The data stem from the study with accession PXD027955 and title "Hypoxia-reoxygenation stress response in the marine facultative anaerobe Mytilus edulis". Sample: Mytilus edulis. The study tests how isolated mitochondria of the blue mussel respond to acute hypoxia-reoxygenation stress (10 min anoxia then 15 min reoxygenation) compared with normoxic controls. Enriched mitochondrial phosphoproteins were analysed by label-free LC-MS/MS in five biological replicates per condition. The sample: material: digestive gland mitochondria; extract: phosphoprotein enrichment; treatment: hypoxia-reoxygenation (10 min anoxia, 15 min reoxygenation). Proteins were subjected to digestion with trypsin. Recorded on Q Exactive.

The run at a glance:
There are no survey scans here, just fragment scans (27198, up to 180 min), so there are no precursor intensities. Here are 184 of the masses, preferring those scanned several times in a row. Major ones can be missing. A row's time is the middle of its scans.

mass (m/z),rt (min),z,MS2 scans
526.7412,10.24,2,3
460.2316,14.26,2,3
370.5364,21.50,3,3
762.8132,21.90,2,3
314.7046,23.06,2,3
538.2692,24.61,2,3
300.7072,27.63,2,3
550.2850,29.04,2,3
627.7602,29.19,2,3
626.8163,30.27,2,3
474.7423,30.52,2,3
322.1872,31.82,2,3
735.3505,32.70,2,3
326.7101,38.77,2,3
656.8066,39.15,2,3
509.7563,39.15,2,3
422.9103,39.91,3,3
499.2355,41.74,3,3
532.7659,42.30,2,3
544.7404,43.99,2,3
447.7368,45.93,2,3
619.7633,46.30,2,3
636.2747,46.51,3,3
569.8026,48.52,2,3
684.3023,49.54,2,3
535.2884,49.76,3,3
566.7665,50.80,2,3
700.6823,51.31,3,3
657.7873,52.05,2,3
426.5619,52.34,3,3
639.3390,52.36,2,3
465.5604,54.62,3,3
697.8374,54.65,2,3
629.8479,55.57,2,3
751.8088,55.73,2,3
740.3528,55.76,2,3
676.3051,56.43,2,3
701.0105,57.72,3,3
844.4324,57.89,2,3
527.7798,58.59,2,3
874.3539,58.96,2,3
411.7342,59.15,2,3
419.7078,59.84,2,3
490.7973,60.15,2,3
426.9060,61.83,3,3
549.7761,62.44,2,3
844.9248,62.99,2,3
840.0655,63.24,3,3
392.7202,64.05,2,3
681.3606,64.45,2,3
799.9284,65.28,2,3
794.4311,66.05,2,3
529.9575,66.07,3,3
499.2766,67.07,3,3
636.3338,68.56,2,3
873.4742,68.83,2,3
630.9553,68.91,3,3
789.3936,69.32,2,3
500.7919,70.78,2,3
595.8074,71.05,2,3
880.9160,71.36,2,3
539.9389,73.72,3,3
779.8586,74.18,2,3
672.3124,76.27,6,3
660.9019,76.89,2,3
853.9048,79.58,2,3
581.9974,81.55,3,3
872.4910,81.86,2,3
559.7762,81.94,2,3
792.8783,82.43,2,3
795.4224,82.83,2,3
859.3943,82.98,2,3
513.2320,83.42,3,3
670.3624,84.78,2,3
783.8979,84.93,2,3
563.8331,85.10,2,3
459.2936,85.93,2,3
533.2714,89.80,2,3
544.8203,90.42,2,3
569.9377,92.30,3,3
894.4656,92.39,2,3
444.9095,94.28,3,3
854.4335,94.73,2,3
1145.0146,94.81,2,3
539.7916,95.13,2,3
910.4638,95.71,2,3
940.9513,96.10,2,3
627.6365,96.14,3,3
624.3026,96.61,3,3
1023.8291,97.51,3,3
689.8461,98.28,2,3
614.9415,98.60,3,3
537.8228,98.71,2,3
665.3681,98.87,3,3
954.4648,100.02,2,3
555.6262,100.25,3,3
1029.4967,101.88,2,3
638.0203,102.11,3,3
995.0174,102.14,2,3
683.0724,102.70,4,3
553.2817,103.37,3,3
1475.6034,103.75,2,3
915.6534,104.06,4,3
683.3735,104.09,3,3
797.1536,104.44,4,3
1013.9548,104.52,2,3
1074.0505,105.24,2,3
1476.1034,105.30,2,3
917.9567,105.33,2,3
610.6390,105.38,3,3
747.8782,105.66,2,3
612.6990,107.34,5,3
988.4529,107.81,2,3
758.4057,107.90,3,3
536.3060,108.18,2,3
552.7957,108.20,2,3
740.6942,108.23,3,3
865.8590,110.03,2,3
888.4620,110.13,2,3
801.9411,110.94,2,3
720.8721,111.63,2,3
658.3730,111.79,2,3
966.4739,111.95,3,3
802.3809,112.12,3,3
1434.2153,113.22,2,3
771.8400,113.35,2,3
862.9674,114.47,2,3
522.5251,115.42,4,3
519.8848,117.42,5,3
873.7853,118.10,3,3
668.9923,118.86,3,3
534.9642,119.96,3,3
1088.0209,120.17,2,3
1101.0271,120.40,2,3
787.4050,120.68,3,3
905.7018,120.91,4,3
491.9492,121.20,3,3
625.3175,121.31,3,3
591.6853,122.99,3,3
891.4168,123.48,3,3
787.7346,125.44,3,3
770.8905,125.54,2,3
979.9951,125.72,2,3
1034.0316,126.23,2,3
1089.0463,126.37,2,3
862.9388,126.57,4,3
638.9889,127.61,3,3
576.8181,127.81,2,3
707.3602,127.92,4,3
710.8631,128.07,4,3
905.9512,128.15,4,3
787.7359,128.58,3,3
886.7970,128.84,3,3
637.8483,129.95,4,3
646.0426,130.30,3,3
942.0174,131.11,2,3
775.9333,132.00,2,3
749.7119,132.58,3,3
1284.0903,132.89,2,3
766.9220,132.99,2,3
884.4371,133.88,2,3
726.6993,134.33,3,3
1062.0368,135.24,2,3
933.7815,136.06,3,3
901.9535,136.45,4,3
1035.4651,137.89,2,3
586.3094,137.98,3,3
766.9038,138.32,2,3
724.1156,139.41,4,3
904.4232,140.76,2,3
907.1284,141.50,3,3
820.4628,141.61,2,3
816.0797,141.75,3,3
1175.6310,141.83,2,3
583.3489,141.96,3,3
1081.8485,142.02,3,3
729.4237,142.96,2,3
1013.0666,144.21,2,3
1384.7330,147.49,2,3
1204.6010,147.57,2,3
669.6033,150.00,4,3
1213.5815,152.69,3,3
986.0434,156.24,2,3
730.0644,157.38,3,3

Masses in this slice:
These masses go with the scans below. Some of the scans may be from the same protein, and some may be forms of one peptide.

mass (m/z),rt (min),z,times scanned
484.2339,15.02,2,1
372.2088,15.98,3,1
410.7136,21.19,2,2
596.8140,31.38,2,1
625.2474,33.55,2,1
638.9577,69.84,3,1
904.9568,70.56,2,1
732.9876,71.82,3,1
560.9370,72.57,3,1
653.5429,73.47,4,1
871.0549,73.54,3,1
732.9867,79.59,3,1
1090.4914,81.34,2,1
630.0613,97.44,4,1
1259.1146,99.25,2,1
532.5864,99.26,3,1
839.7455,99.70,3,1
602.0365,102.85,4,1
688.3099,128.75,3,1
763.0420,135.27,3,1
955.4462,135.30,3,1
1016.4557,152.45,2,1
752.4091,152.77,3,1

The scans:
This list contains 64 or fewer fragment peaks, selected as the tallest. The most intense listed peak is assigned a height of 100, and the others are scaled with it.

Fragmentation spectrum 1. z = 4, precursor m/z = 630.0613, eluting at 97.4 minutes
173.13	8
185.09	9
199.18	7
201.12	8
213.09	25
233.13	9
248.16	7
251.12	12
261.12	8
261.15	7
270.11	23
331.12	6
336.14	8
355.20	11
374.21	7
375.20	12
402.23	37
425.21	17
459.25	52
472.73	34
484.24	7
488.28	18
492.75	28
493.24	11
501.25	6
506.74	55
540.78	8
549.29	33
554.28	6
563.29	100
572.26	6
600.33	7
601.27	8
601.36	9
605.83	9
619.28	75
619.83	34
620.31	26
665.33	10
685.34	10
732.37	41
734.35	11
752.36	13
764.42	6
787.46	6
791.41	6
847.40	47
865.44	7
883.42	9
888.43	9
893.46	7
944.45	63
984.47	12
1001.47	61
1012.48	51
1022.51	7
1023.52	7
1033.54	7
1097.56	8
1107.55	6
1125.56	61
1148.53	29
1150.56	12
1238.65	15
What each peak is: internal SP (185.09); internal PD (213.09); internal PY-CO (233.13); y2 (248.16); internal PY (261.12); internal GPD (270.11); internal MFG (336.14); internal PYL (374.21); y4 (402.23); b8²⁺ (425.21); y5 (459.25); y9²⁺ (472.73); b9²⁺ (506.74); b10-H2O²⁺ (554.28); b10²⁺ (563.29); y6-H2O (601.27); y6 (619.28); b11²⁺ (619.83); b6 (665.33); b12²⁺ (685.34); y7 (732.37); b7-H2O (734.35); b7 (752.36); y8 (847.40); y9 (944.45); y10 (1001.47); b9 (1012.48); b10-H2O (1107.55); b10 (1125.56); y11 (1148.53); b11 (1238.65)
Leading candidate: KNLHGDSPYLIMFGPDIC[Carbamidomethyl]GPGTK
Confidence: 99%

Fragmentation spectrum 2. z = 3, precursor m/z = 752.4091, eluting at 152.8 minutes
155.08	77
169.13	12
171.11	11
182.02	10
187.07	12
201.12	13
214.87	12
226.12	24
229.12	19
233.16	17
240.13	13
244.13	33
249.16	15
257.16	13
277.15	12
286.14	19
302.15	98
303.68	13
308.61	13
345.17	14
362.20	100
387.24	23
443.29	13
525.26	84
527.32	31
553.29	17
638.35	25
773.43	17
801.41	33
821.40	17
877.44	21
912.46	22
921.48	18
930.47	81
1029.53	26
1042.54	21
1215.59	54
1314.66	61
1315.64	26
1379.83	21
What each peak is: b2 (155.08); internal IG (171.11); internal DA (187.07); internal ID-CO (201.12); internal ID (229.12); internal DK (244.13); internal YL-CO (249.16); y2-H2O (257.16); internal YL (277.15); internal GID (286.14); b3 (302.15); y3-NH3 (345.17); y3 (362.20); y4 (525.26); y5 (638.35); y6 (801.41); y7 (930.47); y8 (1029.53); y18-NH3²⁺ (1042.54); y10 (1215.59); y11 (1314.66)
Leading candidate: GPFIGIDKIVDAVEYLYSQK
Confidence: 90%

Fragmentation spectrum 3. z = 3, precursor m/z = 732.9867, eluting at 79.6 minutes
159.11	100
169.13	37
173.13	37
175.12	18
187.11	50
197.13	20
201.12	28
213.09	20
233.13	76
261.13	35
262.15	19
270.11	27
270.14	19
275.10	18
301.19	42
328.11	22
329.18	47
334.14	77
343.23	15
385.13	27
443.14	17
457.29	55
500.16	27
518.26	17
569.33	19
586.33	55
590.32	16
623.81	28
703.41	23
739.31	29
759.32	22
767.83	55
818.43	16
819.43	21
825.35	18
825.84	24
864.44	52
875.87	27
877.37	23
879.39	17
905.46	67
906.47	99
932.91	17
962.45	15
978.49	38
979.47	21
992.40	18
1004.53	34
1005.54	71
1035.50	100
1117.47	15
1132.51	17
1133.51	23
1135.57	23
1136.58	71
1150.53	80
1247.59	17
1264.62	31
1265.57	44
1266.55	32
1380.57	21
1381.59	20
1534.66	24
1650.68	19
What each peak is: a2 (159.11); b2 (187.11); internal PD (213.09); internal M[Oxidation]I-CO (233.13); internal M[Oxidation]I (261.13); internal DGP (270.11); b3-CH4SO (270.14); y3 (301.19); internal PDD (328.11); b3 (334.14); internal DGPD (385.13); internal PDDN[Deamidated] (443.14); y4 (457.29); internal PDDN[Deamidated]G (500.16); y9²⁺ (518.26); y5 (586.33); y13²⁺ (739.31); y14-NH3²⁺ (759.32); y14²⁺ (767.83); y15²⁺ (825.35); y15²⁺ isotope (825.84); y7 (864.44); y16²⁺ (875.87); y8 (978.49); y9 (1035.50); y10-H2O (1132.51); y10-NH3 (1133.51); y10 (1150.53); y11 (1265.57); y12 (1380.57); y14 (1534.66)
Leading candidate: SVM[Oxidation]ITDGPDDN[Deamidated]GNMFERPGK
Confidence: 99%

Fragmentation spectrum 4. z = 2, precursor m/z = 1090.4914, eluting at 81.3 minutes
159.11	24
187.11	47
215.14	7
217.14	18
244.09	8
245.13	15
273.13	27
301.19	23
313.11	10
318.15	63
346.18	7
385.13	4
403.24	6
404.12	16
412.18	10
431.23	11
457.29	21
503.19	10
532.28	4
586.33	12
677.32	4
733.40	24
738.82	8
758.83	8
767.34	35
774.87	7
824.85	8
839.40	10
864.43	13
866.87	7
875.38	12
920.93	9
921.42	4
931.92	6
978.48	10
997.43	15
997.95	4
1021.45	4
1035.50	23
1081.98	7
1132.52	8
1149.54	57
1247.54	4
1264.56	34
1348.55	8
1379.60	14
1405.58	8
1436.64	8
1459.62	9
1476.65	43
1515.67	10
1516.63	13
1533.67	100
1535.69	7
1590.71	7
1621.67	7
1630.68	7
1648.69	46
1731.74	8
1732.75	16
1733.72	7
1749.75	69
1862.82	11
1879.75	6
Relative to scan 3, the neutral mass is about 16.97 Da lighter. The peaks in common include that scan's b2, y3, y4, y5, y7, y8 and y9.
What each peak is: a2 (159.11); b2 (187.11); internal IT (215.14); internal MI-CO (217.14); internal MI (245.13); y3 (301.19); b3 (318.15); internal MIT (346.18); internal DGPD (385.13); a4 (403.24); b4 (431.23); y4 (457.29); b5 (532.28); y5 (586.33); y6 (733.40); y13²⁺ (738.82); y14-NH3²⁺ (758.83); y14²⁺ (767.34); y15²⁺ (824.85); y7 (864.43); y16-NH3²⁺ (866.87); y16²⁺ (875.38); y17²⁺ (931.92); y8 (978.48); y18²⁺ (997.43); y9 (1035.50); prec-NH3²⁺ (1081.98); y10-NH3 (1132.52); y10 (1149.54); y11-NH3 (1247.54); y11 (1264.56); y12 (1379.60); y13-NH3 (1459.62); y13 (1476.65); y14-H2O (1515.67); y14-NH3 (1516.63); y14 (1533.67); y15-H2O (1630.68); y15 (1648.69); y16-H2O (1731.74); y16 (1749.75); y17 (1862.82)
Leading candidate: SVMITDGPDDNGNMFERPGK
Confidence: 99%

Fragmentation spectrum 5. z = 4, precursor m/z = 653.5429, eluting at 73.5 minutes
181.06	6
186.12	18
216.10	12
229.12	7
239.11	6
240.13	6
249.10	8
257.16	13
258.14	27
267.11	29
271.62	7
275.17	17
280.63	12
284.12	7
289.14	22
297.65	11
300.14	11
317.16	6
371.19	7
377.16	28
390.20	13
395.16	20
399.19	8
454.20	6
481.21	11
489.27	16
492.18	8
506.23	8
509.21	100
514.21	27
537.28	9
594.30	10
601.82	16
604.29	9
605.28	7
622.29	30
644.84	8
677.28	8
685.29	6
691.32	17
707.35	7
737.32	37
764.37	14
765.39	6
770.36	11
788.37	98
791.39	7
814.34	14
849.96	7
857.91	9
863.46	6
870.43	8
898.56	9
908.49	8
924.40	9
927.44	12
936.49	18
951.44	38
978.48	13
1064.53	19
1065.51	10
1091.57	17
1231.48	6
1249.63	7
What each peak is: internal ID (229.12); a2 (239.11); b2-H2O (249.10); y2-H2O (257.16); y2-NH3 (258.14); b2 (267.11); y2 (275.17); internal MK[Carbamidomethyl] (317.16); b3-H2O (377.16); y3 (390.20); b3 (395.16); internal PSDV (399.19); y4 (489.27); b4 (509.21); internal PSDVD (514.21); a5 (594.30); y5 (604.29); b5 (622.29); y6 (691.32); b6 (737.32); y7-H2O (770.36); y7 (788.37); y15²⁺ (857.91); y8 (951.44); y9 (1064.53); b11 (1231.48); y10 (1249.63)
Leading candidate: HEQNIDC[Carbamidomethyl]GGGYMK[Carbamidomethyl]LYPSDVDQK
Confidence: 85%

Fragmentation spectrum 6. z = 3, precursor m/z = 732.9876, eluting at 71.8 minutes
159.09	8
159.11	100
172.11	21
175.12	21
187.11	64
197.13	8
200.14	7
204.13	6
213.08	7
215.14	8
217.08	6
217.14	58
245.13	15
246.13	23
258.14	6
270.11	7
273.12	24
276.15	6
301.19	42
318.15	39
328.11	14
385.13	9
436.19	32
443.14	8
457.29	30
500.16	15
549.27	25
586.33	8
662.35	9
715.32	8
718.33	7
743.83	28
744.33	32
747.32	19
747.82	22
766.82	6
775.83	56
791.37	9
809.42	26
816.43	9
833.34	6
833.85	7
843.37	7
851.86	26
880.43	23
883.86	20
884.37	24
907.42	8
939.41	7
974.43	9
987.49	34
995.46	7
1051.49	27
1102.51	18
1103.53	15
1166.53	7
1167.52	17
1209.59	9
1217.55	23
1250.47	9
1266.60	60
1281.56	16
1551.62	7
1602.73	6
Same precursor as scan 3, but 8 min earlier. A modification may sit on another residue here, which would move the fragments between the two sites. Shared peaks include that scan's b2, y3, y4 and y5.
What each peak is: a2 (159.11); b2 (187.11); y2 (204.13); internal DGP (270.11); y3 (301.19); b3 (318.15); internal PDD (328.11); internal DGPD (385.13); internal PDDN[Deamidated] (443.14); y4 (457.29); internal PDDN[Deamidated]G (500.16); y5 (586.33); y13-CH4SO²⁺ (715.32); y14-CH4SO²⁺ (743.83); y14-CH4SO²⁺ isotope (744.33); y13²⁺ (747.32); y13²⁺ isotope (747.82); y14-H2O²⁺ (766.82); y14²⁺ (775.83); y7-CH4SO (816.43); y15²⁺ (833.34); y15²⁺ isotope (833.85); y16-CH4SO²⁺ (851.86); y7 (880.43); y16²⁺ (883.86); y16²⁺ isotope (884.37); y9-CH4SO (987.49); y9 (1051.49); y10 (1166.53); y11-CH4SO (1217.55)
Leading candidate: SVMITDGPDDN[Deamidated]GNM[Oxidation]FERPGK
Confidence: 85%
Lower-ranked matches: SVMITDGPDDNGN[Deamidated]M[Oxidation]FERPGK (15%)

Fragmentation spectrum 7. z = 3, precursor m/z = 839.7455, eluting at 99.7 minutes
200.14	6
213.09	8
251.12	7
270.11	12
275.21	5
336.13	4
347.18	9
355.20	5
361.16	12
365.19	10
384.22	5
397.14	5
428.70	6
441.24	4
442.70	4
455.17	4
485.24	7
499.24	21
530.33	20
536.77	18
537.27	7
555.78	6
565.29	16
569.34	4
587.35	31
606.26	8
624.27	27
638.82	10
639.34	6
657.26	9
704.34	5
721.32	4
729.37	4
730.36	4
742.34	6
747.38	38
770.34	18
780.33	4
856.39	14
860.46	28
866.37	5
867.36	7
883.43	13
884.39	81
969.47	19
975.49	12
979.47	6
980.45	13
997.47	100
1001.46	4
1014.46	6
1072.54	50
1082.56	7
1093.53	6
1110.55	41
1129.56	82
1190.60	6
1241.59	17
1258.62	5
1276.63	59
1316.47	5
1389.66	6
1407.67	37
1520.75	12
What each peak is: a2 (200.14); internal PD (213.09); internal GPD (270.11); y2 (275.21); internal MFG (336.13); b3-H2O (347.18); b7²⁺ (361.16); b3 (365.19); internal PGTK (384.22); internal HGDS (397.14); b8²⁺ (442.70); b9²⁺ (499.24); y5 (530.33); y10²⁺ (536.77); b10²⁺ (555.78); y11²⁺ (565.29); y6-H2O (569.34); y6 (587.35); b6-H2O (606.26); b6 (624.27); y12²⁺ (638.82); y13²⁺ (704.34); b7 (721.32); y7-H2O (729.37); y7 (747.38); a8 (856.39); y8 (860.46); b8-H2O (866.37); b8-NH3 (867.36); b8 (884.39); a9 (969.47); y9 (975.49); b9-H2O (979.47); b9-NH3 (980.45); b9 (997.47); y10 (1072.54); a10 (1082.56); b10-NH3 (1093.53); b10 (1110.55); y11 (1129.56); b11 (1241.59); y12-H2O (1258.62); y12 (1276.63); y13-H2O (1389.66); y13 (1407.67); y14 (1520.75)
Leading candidate: NLHGDSPYLIMFGPDIC[Carbamidomethyl]GPGTKK
Confidence: 99%

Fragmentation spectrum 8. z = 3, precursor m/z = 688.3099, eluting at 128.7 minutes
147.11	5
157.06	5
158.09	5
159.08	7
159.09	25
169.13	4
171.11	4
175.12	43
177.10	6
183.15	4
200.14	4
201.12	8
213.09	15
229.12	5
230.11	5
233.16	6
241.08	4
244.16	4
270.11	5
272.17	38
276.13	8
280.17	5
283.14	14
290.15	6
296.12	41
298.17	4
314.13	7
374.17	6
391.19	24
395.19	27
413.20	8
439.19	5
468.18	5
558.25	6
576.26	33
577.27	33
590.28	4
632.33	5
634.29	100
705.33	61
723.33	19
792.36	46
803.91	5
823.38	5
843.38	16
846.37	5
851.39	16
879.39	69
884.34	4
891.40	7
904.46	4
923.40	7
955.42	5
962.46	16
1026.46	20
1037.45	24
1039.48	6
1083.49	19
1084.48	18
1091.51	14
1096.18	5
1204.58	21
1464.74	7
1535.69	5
What each peak is: y1-NH3 (158.09); internal SA (159.08); W immonium (159.09); y1 (175.12); internal TV (201.12); b2 (213.09); internal FQ (276.13); internal PTV-H2O (280.17); y2 (290.15); b3-H2O (296.12); internal PTV (298.17); b3 (314.13); y3-NH3 (374.17); y3 (391.19); b4-H2O (395.19); b4 (413.20); internal YFQ (439.19); b5-H2O (558.25); b5 (576.26); y4 (577.27); y5 (634.29); y6 (705.33); b6 (723.33); y7 (792.36); b7 (851.39); y8 (879.39); y9 (1026.46); b9 (1037.45); y10 (1083.49)
Leading candidate: DPTVYFQEGFSSAGWTDR
Confidence: 99%

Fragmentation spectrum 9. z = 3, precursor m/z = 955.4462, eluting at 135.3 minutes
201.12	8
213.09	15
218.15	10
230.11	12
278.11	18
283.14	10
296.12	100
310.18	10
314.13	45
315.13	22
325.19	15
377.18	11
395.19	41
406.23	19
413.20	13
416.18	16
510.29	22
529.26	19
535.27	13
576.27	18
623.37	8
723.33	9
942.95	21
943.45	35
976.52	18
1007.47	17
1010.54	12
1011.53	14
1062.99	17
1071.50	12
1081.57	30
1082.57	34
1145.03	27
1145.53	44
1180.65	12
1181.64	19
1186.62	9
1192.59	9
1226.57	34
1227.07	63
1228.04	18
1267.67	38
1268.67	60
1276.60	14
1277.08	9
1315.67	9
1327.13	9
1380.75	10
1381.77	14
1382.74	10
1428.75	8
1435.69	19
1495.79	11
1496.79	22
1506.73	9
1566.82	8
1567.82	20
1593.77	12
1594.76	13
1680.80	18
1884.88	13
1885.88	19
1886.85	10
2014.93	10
Relative to scan 8, the neutral mass is about 801.41 Da heavier. Recurring here: that scan's b2, b3, b4, b5 and b6. Moved by the same mass: that scan's y1 to 976.52 (y8 here), y3 to 1192.59 (y10 here), y5 to 1435.69 (y12 here), y6 to 1506.73 (y13 here), y7 to 1593.77 (y14 here).
What each peak is: y2-NH3 (201.12); b2 (213.09); y2 (218.15); b3-H2O (296.12); b3 (314.13); internal QEG (315.13); b4-H2O (395.19); y4 (406.23); b4 (413.20); y5 (535.27); b5 (576.27); b6 (723.33); y17²⁺ (942.95); y17²⁺ isotope (943.45); y8 (976.52); y18²⁺ (1007.47); y19-NH3²⁺ (1062.99); y19²⁺ (1071.50); y20²⁺ (1145.03); y20²⁺ isotope (1145.53); y10 (1192.59); y21²⁺ (1226.57); y21²⁺ isotope (1227.07); y12 (1435.69); y13 (1506.73); y14 (1593.77); y14 isotope (1594.76); y15 (1680.80); y17 (1884.88); y17 isotope (1885.88)
Leading candidate: DPTVYFQEGFSSAGWTDRWVESTAK
Confidence: 99%

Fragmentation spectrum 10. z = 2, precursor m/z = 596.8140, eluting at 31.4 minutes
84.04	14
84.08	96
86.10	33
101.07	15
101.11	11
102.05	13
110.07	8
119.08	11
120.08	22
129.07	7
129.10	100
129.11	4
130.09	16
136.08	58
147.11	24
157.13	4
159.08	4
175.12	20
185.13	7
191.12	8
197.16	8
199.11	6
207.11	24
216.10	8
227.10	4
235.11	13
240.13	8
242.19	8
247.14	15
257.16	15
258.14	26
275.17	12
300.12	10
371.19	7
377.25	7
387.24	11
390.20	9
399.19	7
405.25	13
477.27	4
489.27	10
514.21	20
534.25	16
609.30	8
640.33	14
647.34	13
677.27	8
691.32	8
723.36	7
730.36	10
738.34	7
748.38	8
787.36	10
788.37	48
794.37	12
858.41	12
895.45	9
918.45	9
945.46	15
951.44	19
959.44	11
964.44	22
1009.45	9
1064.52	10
Against scan 5, this peptide measures about 1418.53 Da lighter. Shared peaks include scan 5's y2, y3, y4, y6, y7, y8 and y9.
What each peak is: Q-NH3 immonium (84.04); K-NH3 immonium (84.08); L/I immonium (86.10); Q immonium (101.07); a1 (101.11); y1-H2O (129.10); y1-NH3 (130.09); Y immonium (136.08); y1 (147.11); b2 (242.19); y2-H2O (257.16); y2-NH3 (258.14); y2 (275.17); internal PSD (300.12); a3 (377.25); b3-H2O (387.24); y3 (390.20); internal PSDV (399.19); b3 (405.25); y4 (489.27); internal PSDVD (514.21); y6 (691.32); y7 (788.37); b8 (918.45); y8 (951.44); y9 (1064.52)
Leading candidate: KLYPSDVDQK
Confidence: 99%

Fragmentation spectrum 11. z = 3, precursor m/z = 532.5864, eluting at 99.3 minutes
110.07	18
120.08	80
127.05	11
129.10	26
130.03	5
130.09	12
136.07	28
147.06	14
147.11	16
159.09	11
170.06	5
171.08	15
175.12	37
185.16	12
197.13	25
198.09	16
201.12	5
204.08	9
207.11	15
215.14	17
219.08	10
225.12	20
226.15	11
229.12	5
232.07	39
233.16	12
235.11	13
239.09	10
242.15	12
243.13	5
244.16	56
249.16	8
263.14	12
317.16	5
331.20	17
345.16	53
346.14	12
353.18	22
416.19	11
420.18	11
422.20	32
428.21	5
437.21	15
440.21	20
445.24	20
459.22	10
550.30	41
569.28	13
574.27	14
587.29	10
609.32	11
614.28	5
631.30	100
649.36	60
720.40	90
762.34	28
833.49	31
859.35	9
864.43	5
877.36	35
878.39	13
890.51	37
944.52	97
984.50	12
What each peak is: F immonium (120.08); y1-H2O (129.10); y1-NH3 (130.09); y1 (147.11); a2 (215.14); b2-H2O (225.12); y2-H2O (226.15); b2 (243.13); y2 (244.16); y3 (331.20); b3-H2O (353.18); y4-NH3 (428.21); b4-H2O (440.21); y4 (445.24); y5 (574.27); y6-NH3 (614.28); y6 (631.30); y7 (762.34); y8-H2O (859.35); y8 (877.36)
Leading candidate: ELQSFIDMGENSPK isolated at M+1
Confidence: 99%

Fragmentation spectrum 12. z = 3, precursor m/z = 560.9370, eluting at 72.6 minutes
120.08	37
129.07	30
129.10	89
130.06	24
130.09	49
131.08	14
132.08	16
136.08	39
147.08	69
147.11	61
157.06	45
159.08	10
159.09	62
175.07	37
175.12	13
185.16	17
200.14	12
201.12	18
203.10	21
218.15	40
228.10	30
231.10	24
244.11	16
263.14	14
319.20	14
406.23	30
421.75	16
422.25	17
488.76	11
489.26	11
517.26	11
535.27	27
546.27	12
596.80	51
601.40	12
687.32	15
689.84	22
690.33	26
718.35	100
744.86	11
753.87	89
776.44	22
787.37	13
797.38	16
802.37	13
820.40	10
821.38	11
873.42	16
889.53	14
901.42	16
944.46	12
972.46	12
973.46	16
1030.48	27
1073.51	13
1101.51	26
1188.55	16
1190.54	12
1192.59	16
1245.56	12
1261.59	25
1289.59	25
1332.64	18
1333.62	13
Relative to scan 9, this peptide measures about 1183.53 Da lighter. The peaks in common include that scan's y2, y4, y5 and y10.
What each peak is: internal AG (129.07); y1-H2O (129.10); y1-NH3 (130.09); internal SA-CO (131.08); a2 (147.08); y1 (147.11); b2-H2O (157.06); internal SA (159.08); W immonium (159.09); b2 (175.07); y2-H2O (200.14); y2-NH3 (201.12); y2 (218.15); b3-H2O (228.10); internal GW (244.11); y3 (319.20); y4 (406.23); y8²⁺ (488.76); y8²⁺ isotope (489.26); y5-H2O (517.26); y5 (535.27); y9²⁺ (546.27); y10²⁺ (596.80); y11²⁺ (689.84); y12²⁺ (718.35); y13-H2O²⁺ (744.86); y13²⁺ (753.87); y14²⁺ (797.38); y10 (1192.59)
Leading candidate: SSAGWTDRWVESTAK
Confidence: 99%

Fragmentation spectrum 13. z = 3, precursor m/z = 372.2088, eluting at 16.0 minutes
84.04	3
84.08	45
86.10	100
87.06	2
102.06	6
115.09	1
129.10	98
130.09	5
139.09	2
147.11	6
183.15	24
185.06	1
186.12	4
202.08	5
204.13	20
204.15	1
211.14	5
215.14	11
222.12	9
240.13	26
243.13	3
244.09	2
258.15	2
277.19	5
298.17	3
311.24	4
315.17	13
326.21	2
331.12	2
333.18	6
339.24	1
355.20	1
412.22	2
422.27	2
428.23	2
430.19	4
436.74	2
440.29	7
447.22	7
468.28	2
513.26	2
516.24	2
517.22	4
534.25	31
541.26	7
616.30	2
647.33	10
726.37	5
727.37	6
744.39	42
What each peak is: E-H2O immonium (84.04); K-NH3 immonium (84.08); L/I immonium (86.10); N immonium (87.06); E immonium (102.06); y1-H2O (129.10); y1-NH3 (130.09); y1 (147.11); internal PI-CO (183.15); y2-H2O (186.12); internal SN (202.08); y2 (204.13); internal PI (211.14); a2 (215.14); internal EK-H2O (240.13); b2 (243.13); internal NE (244.09); internal EK (258.15); internal PIS (298.17); y3-H2O (315.17); internal SNE (331.12); y3 (333.18); internal KPI (339.24); internal EKP (355.20); internal PISN (412.22); y8-NH3²⁺ (428.23); y4-NH3 (430.19); y8²⁺ (436.74); a4 (440.29); y4 (447.22); b4 (468.28); y5-H2O (516.24); y5-NH3 (517.22); y5 (534.25); internal PISNE (541.26); y6 (647.33); y7-H2O (726.37); y7-NH3 (727.37); y7 (744.39)
Leading candidate: LEKPISNEGK
Confidence: 99%

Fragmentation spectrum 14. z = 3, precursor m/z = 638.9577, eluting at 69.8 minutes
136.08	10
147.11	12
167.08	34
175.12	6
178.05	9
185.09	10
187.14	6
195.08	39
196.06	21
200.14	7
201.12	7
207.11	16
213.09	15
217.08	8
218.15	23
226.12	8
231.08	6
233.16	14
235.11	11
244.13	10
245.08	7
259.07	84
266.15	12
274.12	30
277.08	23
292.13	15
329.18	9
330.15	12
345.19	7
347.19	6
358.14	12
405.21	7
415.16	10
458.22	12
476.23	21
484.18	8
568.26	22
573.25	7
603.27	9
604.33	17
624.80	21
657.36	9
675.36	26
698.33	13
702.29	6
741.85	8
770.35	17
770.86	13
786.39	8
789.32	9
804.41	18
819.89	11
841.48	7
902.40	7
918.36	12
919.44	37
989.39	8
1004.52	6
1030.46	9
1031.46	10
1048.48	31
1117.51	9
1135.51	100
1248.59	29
What each peak is: y1 (147.11); y2-H2O (200.14); y2-NH3 (201.12); internal SF-CO (207.11); b2-CH4SO (213.09); internal SE (217.08); y2 (218.15); internal VGS-H2O (226.12); internal SF (235.11); internal VGS (244.13); internal ED (245.08); b2-H2O (259.07); internal GSF-H2O (274.12); b2 (277.08); internal GSF (292.13); y3-H2O (329.18); y3 (347.19); b3-H2O (358.14); internal GSFL (405.21); b4-H2O (415.16); y4-H2O (458.22); y4 (476.23); y10²⁺ (568.26); y5 (604.33); y11²⁺ (624.80); y6 (675.36); y12²⁺ (698.33); y13²⁺ (741.85); y7-H2O (786.39); y7 (804.41); y15²⁺ (819.89); y8 (919.44); y9-H2O (1030.46); y9-H2O isotope (1031.46); y9 (1048.48); y10-H2O (1117.51); y10 (1135.51); y11 (1248.59)
Leading candidate: EM[Oxidation]VGSFLSEDEAKEEAK
Confidence: 99%

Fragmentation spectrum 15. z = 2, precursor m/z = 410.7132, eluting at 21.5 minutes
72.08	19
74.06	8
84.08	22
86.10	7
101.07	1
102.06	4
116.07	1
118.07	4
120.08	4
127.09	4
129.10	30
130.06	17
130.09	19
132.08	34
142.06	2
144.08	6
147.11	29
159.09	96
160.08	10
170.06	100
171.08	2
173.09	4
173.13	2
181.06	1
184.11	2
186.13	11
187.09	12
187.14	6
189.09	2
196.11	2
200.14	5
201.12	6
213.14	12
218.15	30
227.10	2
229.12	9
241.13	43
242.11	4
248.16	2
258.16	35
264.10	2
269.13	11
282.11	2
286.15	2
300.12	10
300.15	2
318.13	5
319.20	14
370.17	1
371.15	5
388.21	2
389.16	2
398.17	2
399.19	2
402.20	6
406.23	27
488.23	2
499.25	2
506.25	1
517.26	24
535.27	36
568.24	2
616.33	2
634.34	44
Compared with scan 12, this peptide measures about 860.38 Da lighter. Recurring here: that scan's y1, y2, y3, y4 and y5.
What each peak is: V immonium (72.08); T immonium (74.06); K-NH3 immonium (84.08); E immonium (102.06); y1-H2O (129.10); y1-NH3 (130.09); y1 (147.11); W immonium (159.09); internal ST-H2O (171.08); internal TA (173.09); internal ST (189.09); y2-H2O (200.14); y2-NH3 (201.12); y2 (218.15); internal VE (229.12); a2 (258.16); b2 (286.15); internal EST-H2O (300.12); internal EST (318.13); y3 (319.20); internal ESTA (389.16); prec-NH3²⁺ (402.20); y4 (406.23); y5-H2O (517.26); y5 (535.27); y6-H2O (616.33); y6 (634.34)
Leading candidate: WVESTAK
Confidence: 99%

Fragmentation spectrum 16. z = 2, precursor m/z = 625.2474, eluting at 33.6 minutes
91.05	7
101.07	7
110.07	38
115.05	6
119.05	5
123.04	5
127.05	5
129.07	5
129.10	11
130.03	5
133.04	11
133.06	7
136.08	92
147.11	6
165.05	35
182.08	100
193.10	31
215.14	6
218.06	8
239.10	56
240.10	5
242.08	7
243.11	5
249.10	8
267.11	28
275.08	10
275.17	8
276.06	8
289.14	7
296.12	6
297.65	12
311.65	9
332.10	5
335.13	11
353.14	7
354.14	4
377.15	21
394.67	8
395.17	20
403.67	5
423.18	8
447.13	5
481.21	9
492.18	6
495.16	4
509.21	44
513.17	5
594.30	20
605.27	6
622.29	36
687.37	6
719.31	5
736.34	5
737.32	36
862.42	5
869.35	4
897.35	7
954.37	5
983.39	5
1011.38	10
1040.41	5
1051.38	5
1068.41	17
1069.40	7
Against scan 5, the neutral mass is about 1361.66 Da lighter. Recurring here: scan 5's b2, b3, b4, b5 and b6.
What each peak is: Q immonium (101.07); H immonium (110.07); internal GG (115.05); C(cam) immonium (133.04); Y immonium (136.08); y1 (182.08); internal C[Carbamidomethyl]G (218.06); y2 (239.10); internal QN (243.11); b2-H2O (249.10); b2 (267.11); internal C[Carbamidomethyl]GG (275.08); internal DC[Carbamidomethyl] (276.06); y3 (296.12); b5²⁺ (311.65); internal C[Carbamidomethyl]GGG (332.10); y4-H2O (335.13); y4 (353.14); b3-H2O (377.15); b3 (395.17); a4 (481.21); b4-NH3 (492.18); b4 (509.21); y5 (513.17); a5 (594.30); b5-NH3 (605.27); b5 (622.29); b6-H2O (719.31); b6 (737.32); a7 (869.35); b7 (897.35); b8 (954.37); y9 (983.39); b9 (1011.38); a10 (1040.41); b10-NH3 (1051.38); b10 (1068.41)
Leading candidate: HEQNIDC[Carbamidomethyl]GGGY
Confidence: 99%

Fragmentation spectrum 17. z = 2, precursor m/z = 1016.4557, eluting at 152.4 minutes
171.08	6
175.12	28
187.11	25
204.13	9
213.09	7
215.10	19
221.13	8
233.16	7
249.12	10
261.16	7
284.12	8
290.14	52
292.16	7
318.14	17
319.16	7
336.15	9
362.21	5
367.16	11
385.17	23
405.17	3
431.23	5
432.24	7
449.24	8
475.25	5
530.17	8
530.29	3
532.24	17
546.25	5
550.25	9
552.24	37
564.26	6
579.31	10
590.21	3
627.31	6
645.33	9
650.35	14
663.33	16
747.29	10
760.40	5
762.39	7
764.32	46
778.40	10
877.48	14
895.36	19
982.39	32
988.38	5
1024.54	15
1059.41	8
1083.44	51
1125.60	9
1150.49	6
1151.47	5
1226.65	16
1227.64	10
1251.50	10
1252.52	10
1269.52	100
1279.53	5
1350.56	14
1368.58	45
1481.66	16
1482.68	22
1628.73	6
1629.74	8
What each peak is: y1 (175.12); a2 (187.11); internal PD (213.09); b2 (215.10); internal TF-CO (221.13); internal FL-CO (233.16); internal TF (249.12); internal FL (261.16); b3-H2O (284.12); y2 (290.14); internal STF-H2O (318.14); internal STF (336.15); internal TFL (362.21); b4-H2O (385.17); y3 (405.17); internal STFL (449.24); b5-H2O (532.24); b5 (550.25); y4 (552.24); internal PDFDD (590.21); b6 (663.33); y6-NH3 (747.29); b7 (762.39); y6 (764.32); y7 (895.36); y8 (982.39); y9 (1083.44); y10-H2O (1251.50); y10 (1269.52); y11-H2O (1350.56); y11 (1368.58); y12 (1481.66); y12 isotope (1482.68); y13 (1628.73); y13 isotope (1629.74)
Leading candidate: DVSTFLVWTSMPDFDDR isolated at M+1
Confidence: 99%

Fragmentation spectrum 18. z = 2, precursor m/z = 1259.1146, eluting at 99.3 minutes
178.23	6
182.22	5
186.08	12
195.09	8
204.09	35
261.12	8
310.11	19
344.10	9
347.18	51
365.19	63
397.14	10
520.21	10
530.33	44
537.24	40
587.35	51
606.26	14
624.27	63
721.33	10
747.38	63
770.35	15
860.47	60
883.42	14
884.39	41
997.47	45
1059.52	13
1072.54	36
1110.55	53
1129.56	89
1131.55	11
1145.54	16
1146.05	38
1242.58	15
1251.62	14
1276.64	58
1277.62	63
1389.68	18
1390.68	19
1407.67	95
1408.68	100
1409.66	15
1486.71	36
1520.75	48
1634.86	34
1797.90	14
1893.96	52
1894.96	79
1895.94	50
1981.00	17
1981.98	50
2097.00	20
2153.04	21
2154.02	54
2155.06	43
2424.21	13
The same neutral mass as scan 7, in a different charge state and at about the same time. The peaks in common include that scan's y6, y7, y8, y10, y11, y12, y13 and y14.
What each peak is: internal HG (195.09); internal PY (261.12); b3-H2O (347.18); b3 (365.19); internal HGDS (397.14); b5-NH3 (520.21); y5 (530.33); b5 (537.24); y6 (587.35); b6-H2O (606.26); b6 (624.27); b7 (721.33); y7 (747.38); y8 (860.47); b8 (884.39); b9 (997.47); y10 (1072.54); b10 (1110.55); y11 (1129.56); y21²⁺ (1145.54); y21²⁺ isotope (1146.05); y12 (1276.64); y13 (1407.67); y13 isotope (1408.68); y14 (1520.75); y17 (1893.96); y17 isotope (1894.96); y18 (1981.00); y20 (2153.04)
Leading candidate: NLHGDSPYLIMFGPDIC[Carbamidomethyl]GPGTKK
Confidence: 99%

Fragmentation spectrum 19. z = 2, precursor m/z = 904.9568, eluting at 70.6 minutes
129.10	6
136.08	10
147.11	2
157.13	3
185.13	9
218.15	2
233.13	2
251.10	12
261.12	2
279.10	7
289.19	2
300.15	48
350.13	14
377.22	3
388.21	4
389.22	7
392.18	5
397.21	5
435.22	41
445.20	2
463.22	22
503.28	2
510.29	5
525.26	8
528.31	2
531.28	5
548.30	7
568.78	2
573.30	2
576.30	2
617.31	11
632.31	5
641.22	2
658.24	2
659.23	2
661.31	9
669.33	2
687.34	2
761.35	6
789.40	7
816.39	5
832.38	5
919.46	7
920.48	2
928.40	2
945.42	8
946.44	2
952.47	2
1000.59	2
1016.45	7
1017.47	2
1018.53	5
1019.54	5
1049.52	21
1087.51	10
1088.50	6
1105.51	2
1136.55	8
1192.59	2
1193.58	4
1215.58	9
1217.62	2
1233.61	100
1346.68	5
What each peak is: y1-H2O (129.10); Y immonium (136.08); y1 (147.11); a2 (157.13); b2 (185.13); y2 (218.15); internal PY-CO (233.13); internal DY-CO (251.10); internal PY (261.12); internal DY (279.10); y3 (289.19); b3 (300.15); internal ADY (350.13); internal PYK (389.22); internal DYI (392.18); a4 (435.22); b4-H2O (445.20); b4 (463.22); y9²⁺ (525.26); a5 (548.30); y10²⁺ (568.78); internal PSPYK (573.30); b5 (576.30); y11²⁺ (617.31); internal PYKNE (632.31); y6 (661.31); b12-H2O²⁺ (687.34); internal PYKNEE (761.35); y8 (952.47); y9 (1049.52); y10 (1136.55); y11 (1233.61); y12 (1346.68)
Leading candidate: LADYIPSPYKNEEAAK
Confidence: 99%

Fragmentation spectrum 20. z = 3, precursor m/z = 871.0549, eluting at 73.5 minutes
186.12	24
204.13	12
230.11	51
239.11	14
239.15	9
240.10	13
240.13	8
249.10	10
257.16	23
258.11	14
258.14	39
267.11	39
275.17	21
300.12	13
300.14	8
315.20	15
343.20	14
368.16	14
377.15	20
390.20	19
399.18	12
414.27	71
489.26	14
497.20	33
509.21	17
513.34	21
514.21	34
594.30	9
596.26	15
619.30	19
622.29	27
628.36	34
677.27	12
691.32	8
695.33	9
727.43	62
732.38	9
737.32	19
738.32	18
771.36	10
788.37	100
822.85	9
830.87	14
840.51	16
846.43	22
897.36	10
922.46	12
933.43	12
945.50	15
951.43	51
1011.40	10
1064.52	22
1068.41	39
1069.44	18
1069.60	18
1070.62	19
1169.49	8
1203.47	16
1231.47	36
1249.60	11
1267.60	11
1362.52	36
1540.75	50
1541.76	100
The same neutral mass as scan 5, in a different charge state and at about the same time. Recurring here: scan 5's b11, y2, y3, y4, y6, y7, y8 and y9.
What each peak is: internal EQ-CO (230.11); a2 (239.11); internal EQ-H2O (240.10); b2-H2O (249.10); y2-H2O (257.16); internal EQ (258.11); y2-NH3 (258.14); b2 (267.11); y2 (275.17); internal PSD (300.12); b3-H2O (377.15); y3 (390.20); internal PSDV (399.18); y4 (489.26); b9-H2O²⁺ (497.20); b4 (509.21); internal PSDVD (514.21); a5 (594.30); b5 (622.29); y6 (691.32); b6 (737.32); y7-NH3 (771.36); y7 (788.37); b14²⁺ (830.87); b7 (897.36); y8-H2O (933.43); y8 (951.43); b9 (1011.40); y9 (1064.52); b10 (1068.41); a11 (1203.47); b11 (1231.47); b12 (1362.52)
Leading candidate: HEQNIDC[Carbamidomethyl]GGGYMK[Carbamidomethyl]LYPSDVDQK
Confidence: 85%

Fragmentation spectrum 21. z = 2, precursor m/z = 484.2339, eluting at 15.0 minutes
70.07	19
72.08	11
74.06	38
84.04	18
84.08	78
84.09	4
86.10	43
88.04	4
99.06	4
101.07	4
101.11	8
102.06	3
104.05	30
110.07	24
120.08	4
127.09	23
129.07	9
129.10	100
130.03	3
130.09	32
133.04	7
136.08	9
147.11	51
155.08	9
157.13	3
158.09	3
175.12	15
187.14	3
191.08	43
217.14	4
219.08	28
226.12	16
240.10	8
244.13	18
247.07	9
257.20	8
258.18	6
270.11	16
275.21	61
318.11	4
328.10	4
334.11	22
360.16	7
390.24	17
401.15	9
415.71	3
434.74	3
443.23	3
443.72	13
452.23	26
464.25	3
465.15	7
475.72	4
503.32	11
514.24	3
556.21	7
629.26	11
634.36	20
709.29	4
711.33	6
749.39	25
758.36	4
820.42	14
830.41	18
What each peak is: K-NH3 immonium (84.08); L/I immonium (86.10); D immonium (88.04); K immonium (101.11); M immonium (104.05); y1-H2O (129.10); y1-NH3 (130.09); y1 (147.11); b2-CH4SO (155.08); a2 (191.08); b2 (219.08); internal DK (244.13); internal DM (247.07); y2-H2O (257.20); y2-NH3 (258.18); b3-CH4SO (270.11); y2 (275.21); internal ADM (318.11); b3 (334.11); internal DMI (360.16); y3 (390.24); b4-CH4SO (401.15); prec-CH4SO²⁺ (452.23); b4 (465.15); prec-NH3²⁺ (475.72); y4 (503.32); b6-CH4SO (629.26); y5 (634.36); y6 (749.39); y7 (820.42)
Leading candidate: M[Oxidation]ADMIDKK
Confidence: 99%

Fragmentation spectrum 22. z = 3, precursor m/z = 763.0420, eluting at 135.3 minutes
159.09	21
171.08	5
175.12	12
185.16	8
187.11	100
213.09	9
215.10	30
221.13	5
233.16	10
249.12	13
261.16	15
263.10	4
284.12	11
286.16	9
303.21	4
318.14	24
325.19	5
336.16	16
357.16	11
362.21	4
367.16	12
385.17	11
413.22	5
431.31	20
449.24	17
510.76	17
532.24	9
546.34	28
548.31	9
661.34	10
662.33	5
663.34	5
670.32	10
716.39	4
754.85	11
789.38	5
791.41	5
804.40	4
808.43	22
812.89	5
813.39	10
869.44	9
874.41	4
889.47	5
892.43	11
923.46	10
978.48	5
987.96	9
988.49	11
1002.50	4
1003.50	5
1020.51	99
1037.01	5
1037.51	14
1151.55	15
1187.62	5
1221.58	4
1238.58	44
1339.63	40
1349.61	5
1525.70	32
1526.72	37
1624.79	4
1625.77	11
What each peak is: W immonium (159.09); a2 (187.11); internal PD (213.09); b2 (215.10); internal TF-CO (221.13); internal FL-CO (233.16); internal TF (249.12); internal FL (261.16); internal DF (263.10); b3-H2O (284.12); internal VW (286.16); internal STF-H2O (318.14); internal STF (336.16); internal TFL (362.21); b4-H2O (385.17); y3 (431.31); internal STFL (449.24); y8²⁺ (510.76); b5-H2O (532.24); y4 (546.34); b6 (663.34); y11²⁺ (670.32); y12-NH3²⁺ (754.85); y6-NH3 (791.41); y6 (808.43); y13²⁺ (812.89); y14²⁺ (869.44); y7 (923.46); y8-H2O (1002.50); y8-NH3 (1003.50); y8 (1020.51); y17²⁺ (1037.01); y9 (1151.55); y10 (1238.58); y11 (1339.63); y12 (1525.70); y12 isotope (1526.72); y13 (1624.79)
Leading candidate: DVSTFLVWTSMPDFDDRKK
Confidence: 98%

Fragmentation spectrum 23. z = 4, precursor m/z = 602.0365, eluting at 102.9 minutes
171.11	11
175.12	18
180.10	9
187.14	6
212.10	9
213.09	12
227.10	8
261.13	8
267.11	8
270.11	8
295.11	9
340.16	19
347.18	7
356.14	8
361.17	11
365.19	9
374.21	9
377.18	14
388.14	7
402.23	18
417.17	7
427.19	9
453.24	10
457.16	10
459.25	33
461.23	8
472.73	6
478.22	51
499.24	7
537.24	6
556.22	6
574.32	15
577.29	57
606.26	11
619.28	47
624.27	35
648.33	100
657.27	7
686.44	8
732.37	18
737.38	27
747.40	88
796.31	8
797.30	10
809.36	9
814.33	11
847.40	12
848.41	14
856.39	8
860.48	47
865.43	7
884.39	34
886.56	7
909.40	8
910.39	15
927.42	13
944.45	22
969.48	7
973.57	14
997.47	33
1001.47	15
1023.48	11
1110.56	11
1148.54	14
Compared with scan 18, the neutral mass is about 112.10 Da lighter. Recurring here: scan 18's b3, b5, b6, b8, b9 and b10.
What each peak is: internal GPG (212.10); internal GPD (270.11); b3-H2O (347.18); b7²⁺ (361.17); b3 (365.19); internal PYL (374.21); y4 (402.23); internal FGPD (417.17); y5 (459.25); y9²⁺ (472.73); b9²⁺ (499.24); b5 (537.24); b6-H2O (606.26); y6 (619.28); b6 (624.27); y7 (732.37); y8 (847.40); a8 (856.39); b8 (884.39); y9-NH3 (927.42); y9 (944.45); a9 (969.48); b9 (997.47); y10 (1001.47); b10 (1110.56); y11 (1148.54)
Leading candidate: NLHGDSPYLIM[Oxidation]FGPDIC[Carbamidomethyl]GPGTK
Confidence: 99%

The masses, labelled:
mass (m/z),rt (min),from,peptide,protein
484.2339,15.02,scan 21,M[Oxidation]ADMIDKK,PTGR3 (A0A8S3PQQ4)
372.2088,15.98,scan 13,LEKPISNEGK,Calreticulin (A0A8S3R7D4)
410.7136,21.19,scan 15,WVESTAK,Calreticulin (A0A8S3R7D4)
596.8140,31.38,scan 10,KLYPSDVDQK,Calreticulin (A0A8S3R7D4)
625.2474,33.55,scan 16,HEQNIDC[Carbamidomethyl]GGGY,Calreticulin (A0A8S3R7D4)
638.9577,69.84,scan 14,EM[Oxidation]VGSFLSEDEAKEEAK,CYC1 (A0A8S3S9P6)
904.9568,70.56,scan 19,LADYIPSPYKNEEAAK,CYC1 (A0A8S3S9P6)
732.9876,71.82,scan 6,SVMITDGPDDN[Deamidated]GNM[Oxidation]FERPGK (site uncertain),CYC1 (A0A8S3S9P6)
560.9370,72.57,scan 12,SSAGWTDRWVESTAK,Calreticulin (A0A8S3R7D4)
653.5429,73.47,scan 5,HEQNIDC[Carbamidomethyl]GGGYMK[Carbamidomethyl]LYPSDVDQK,Calreticulin (A0A8S3R7D4)
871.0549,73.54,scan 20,HEQNIDC[Carbamidomethyl]GGGYMK[Carbamidomethyl]LYPSDVDQK,Calreticulin (A0A8S3R7D4)
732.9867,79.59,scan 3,SVM[Oxidation]ITDGPDDN[Deamidated]GNMFERPGK,CYC1 (A0A8S3S9P6)
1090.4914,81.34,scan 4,SVMITDGPDDNGNMFERPGK,CYC1 (A0A8S3S9P6)
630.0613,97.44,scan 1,KNLHGDSPYLIMFGPDIC[Carbamidomethyl]GPGTK,Calreticulin (A0A8S3R7D4)
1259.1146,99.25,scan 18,NLHGDSPYLIMFGPDIC[Carbamidomethyl]GPGTKK,Calreticulin (A0A8S3R7D4)
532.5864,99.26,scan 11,ELQSFIDMGENSPK isolated at M+1,PTGR3 (A0A8S3PQQ4)
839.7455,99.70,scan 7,NLHGDSPYLIMFGPDIC[Carbamidomethyl]GPGTKK,Calreticulin (A0A8S3R7D4)
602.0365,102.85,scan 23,NLHGDSPYLIM[Oxidation]FGPDIC[Carbamidomethyl]GPGTK,Calreticulin (A0A8S3R7D4)
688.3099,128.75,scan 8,DPTVYFQEGFSSAGWTDR,Calreticulin (A0A8S3R7D4)
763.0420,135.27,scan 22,DVSTFLVWTSMPDFDDRKK,CYC1 (A0A8S3S9P6)
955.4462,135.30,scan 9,DPTVYFQEGFSSAGWTDRWVESTAK,Calreticulin (A0A8S3R7D4)
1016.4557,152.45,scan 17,DVSTFLVWTSMPDFDDR isolated at M+1,CYC1 (A0A8S3S9P6)
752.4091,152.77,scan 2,GPFIGIDKIVDAVEYLYSQK,PTGR3 (A0A8S3PQQ4)

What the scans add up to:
- Scans 1, 5, 7, 8, 9, 10, 12, 13, 15, 16, 18, 20 and 23: 11 peptides of Calreticulin (MEDL_18512, A0A8S3R7D4). These scans cover residues 17-41, 80-89 and 99-143 of its 412 residues.
- Scans 2, 11 and 21: 3 peptides of PTGR3 (MEDL_757, A0A8S3PQQ4). These scans cover residues 593-634 of its 651 residues.
- Scans 3, 4, 6, 14, 17, 19 and 22: 5 peptides of CYC1 (MEDL_29731, A0A8S3S9P6). These scans cover residues 114-166 and 249-267 of its 305 residues.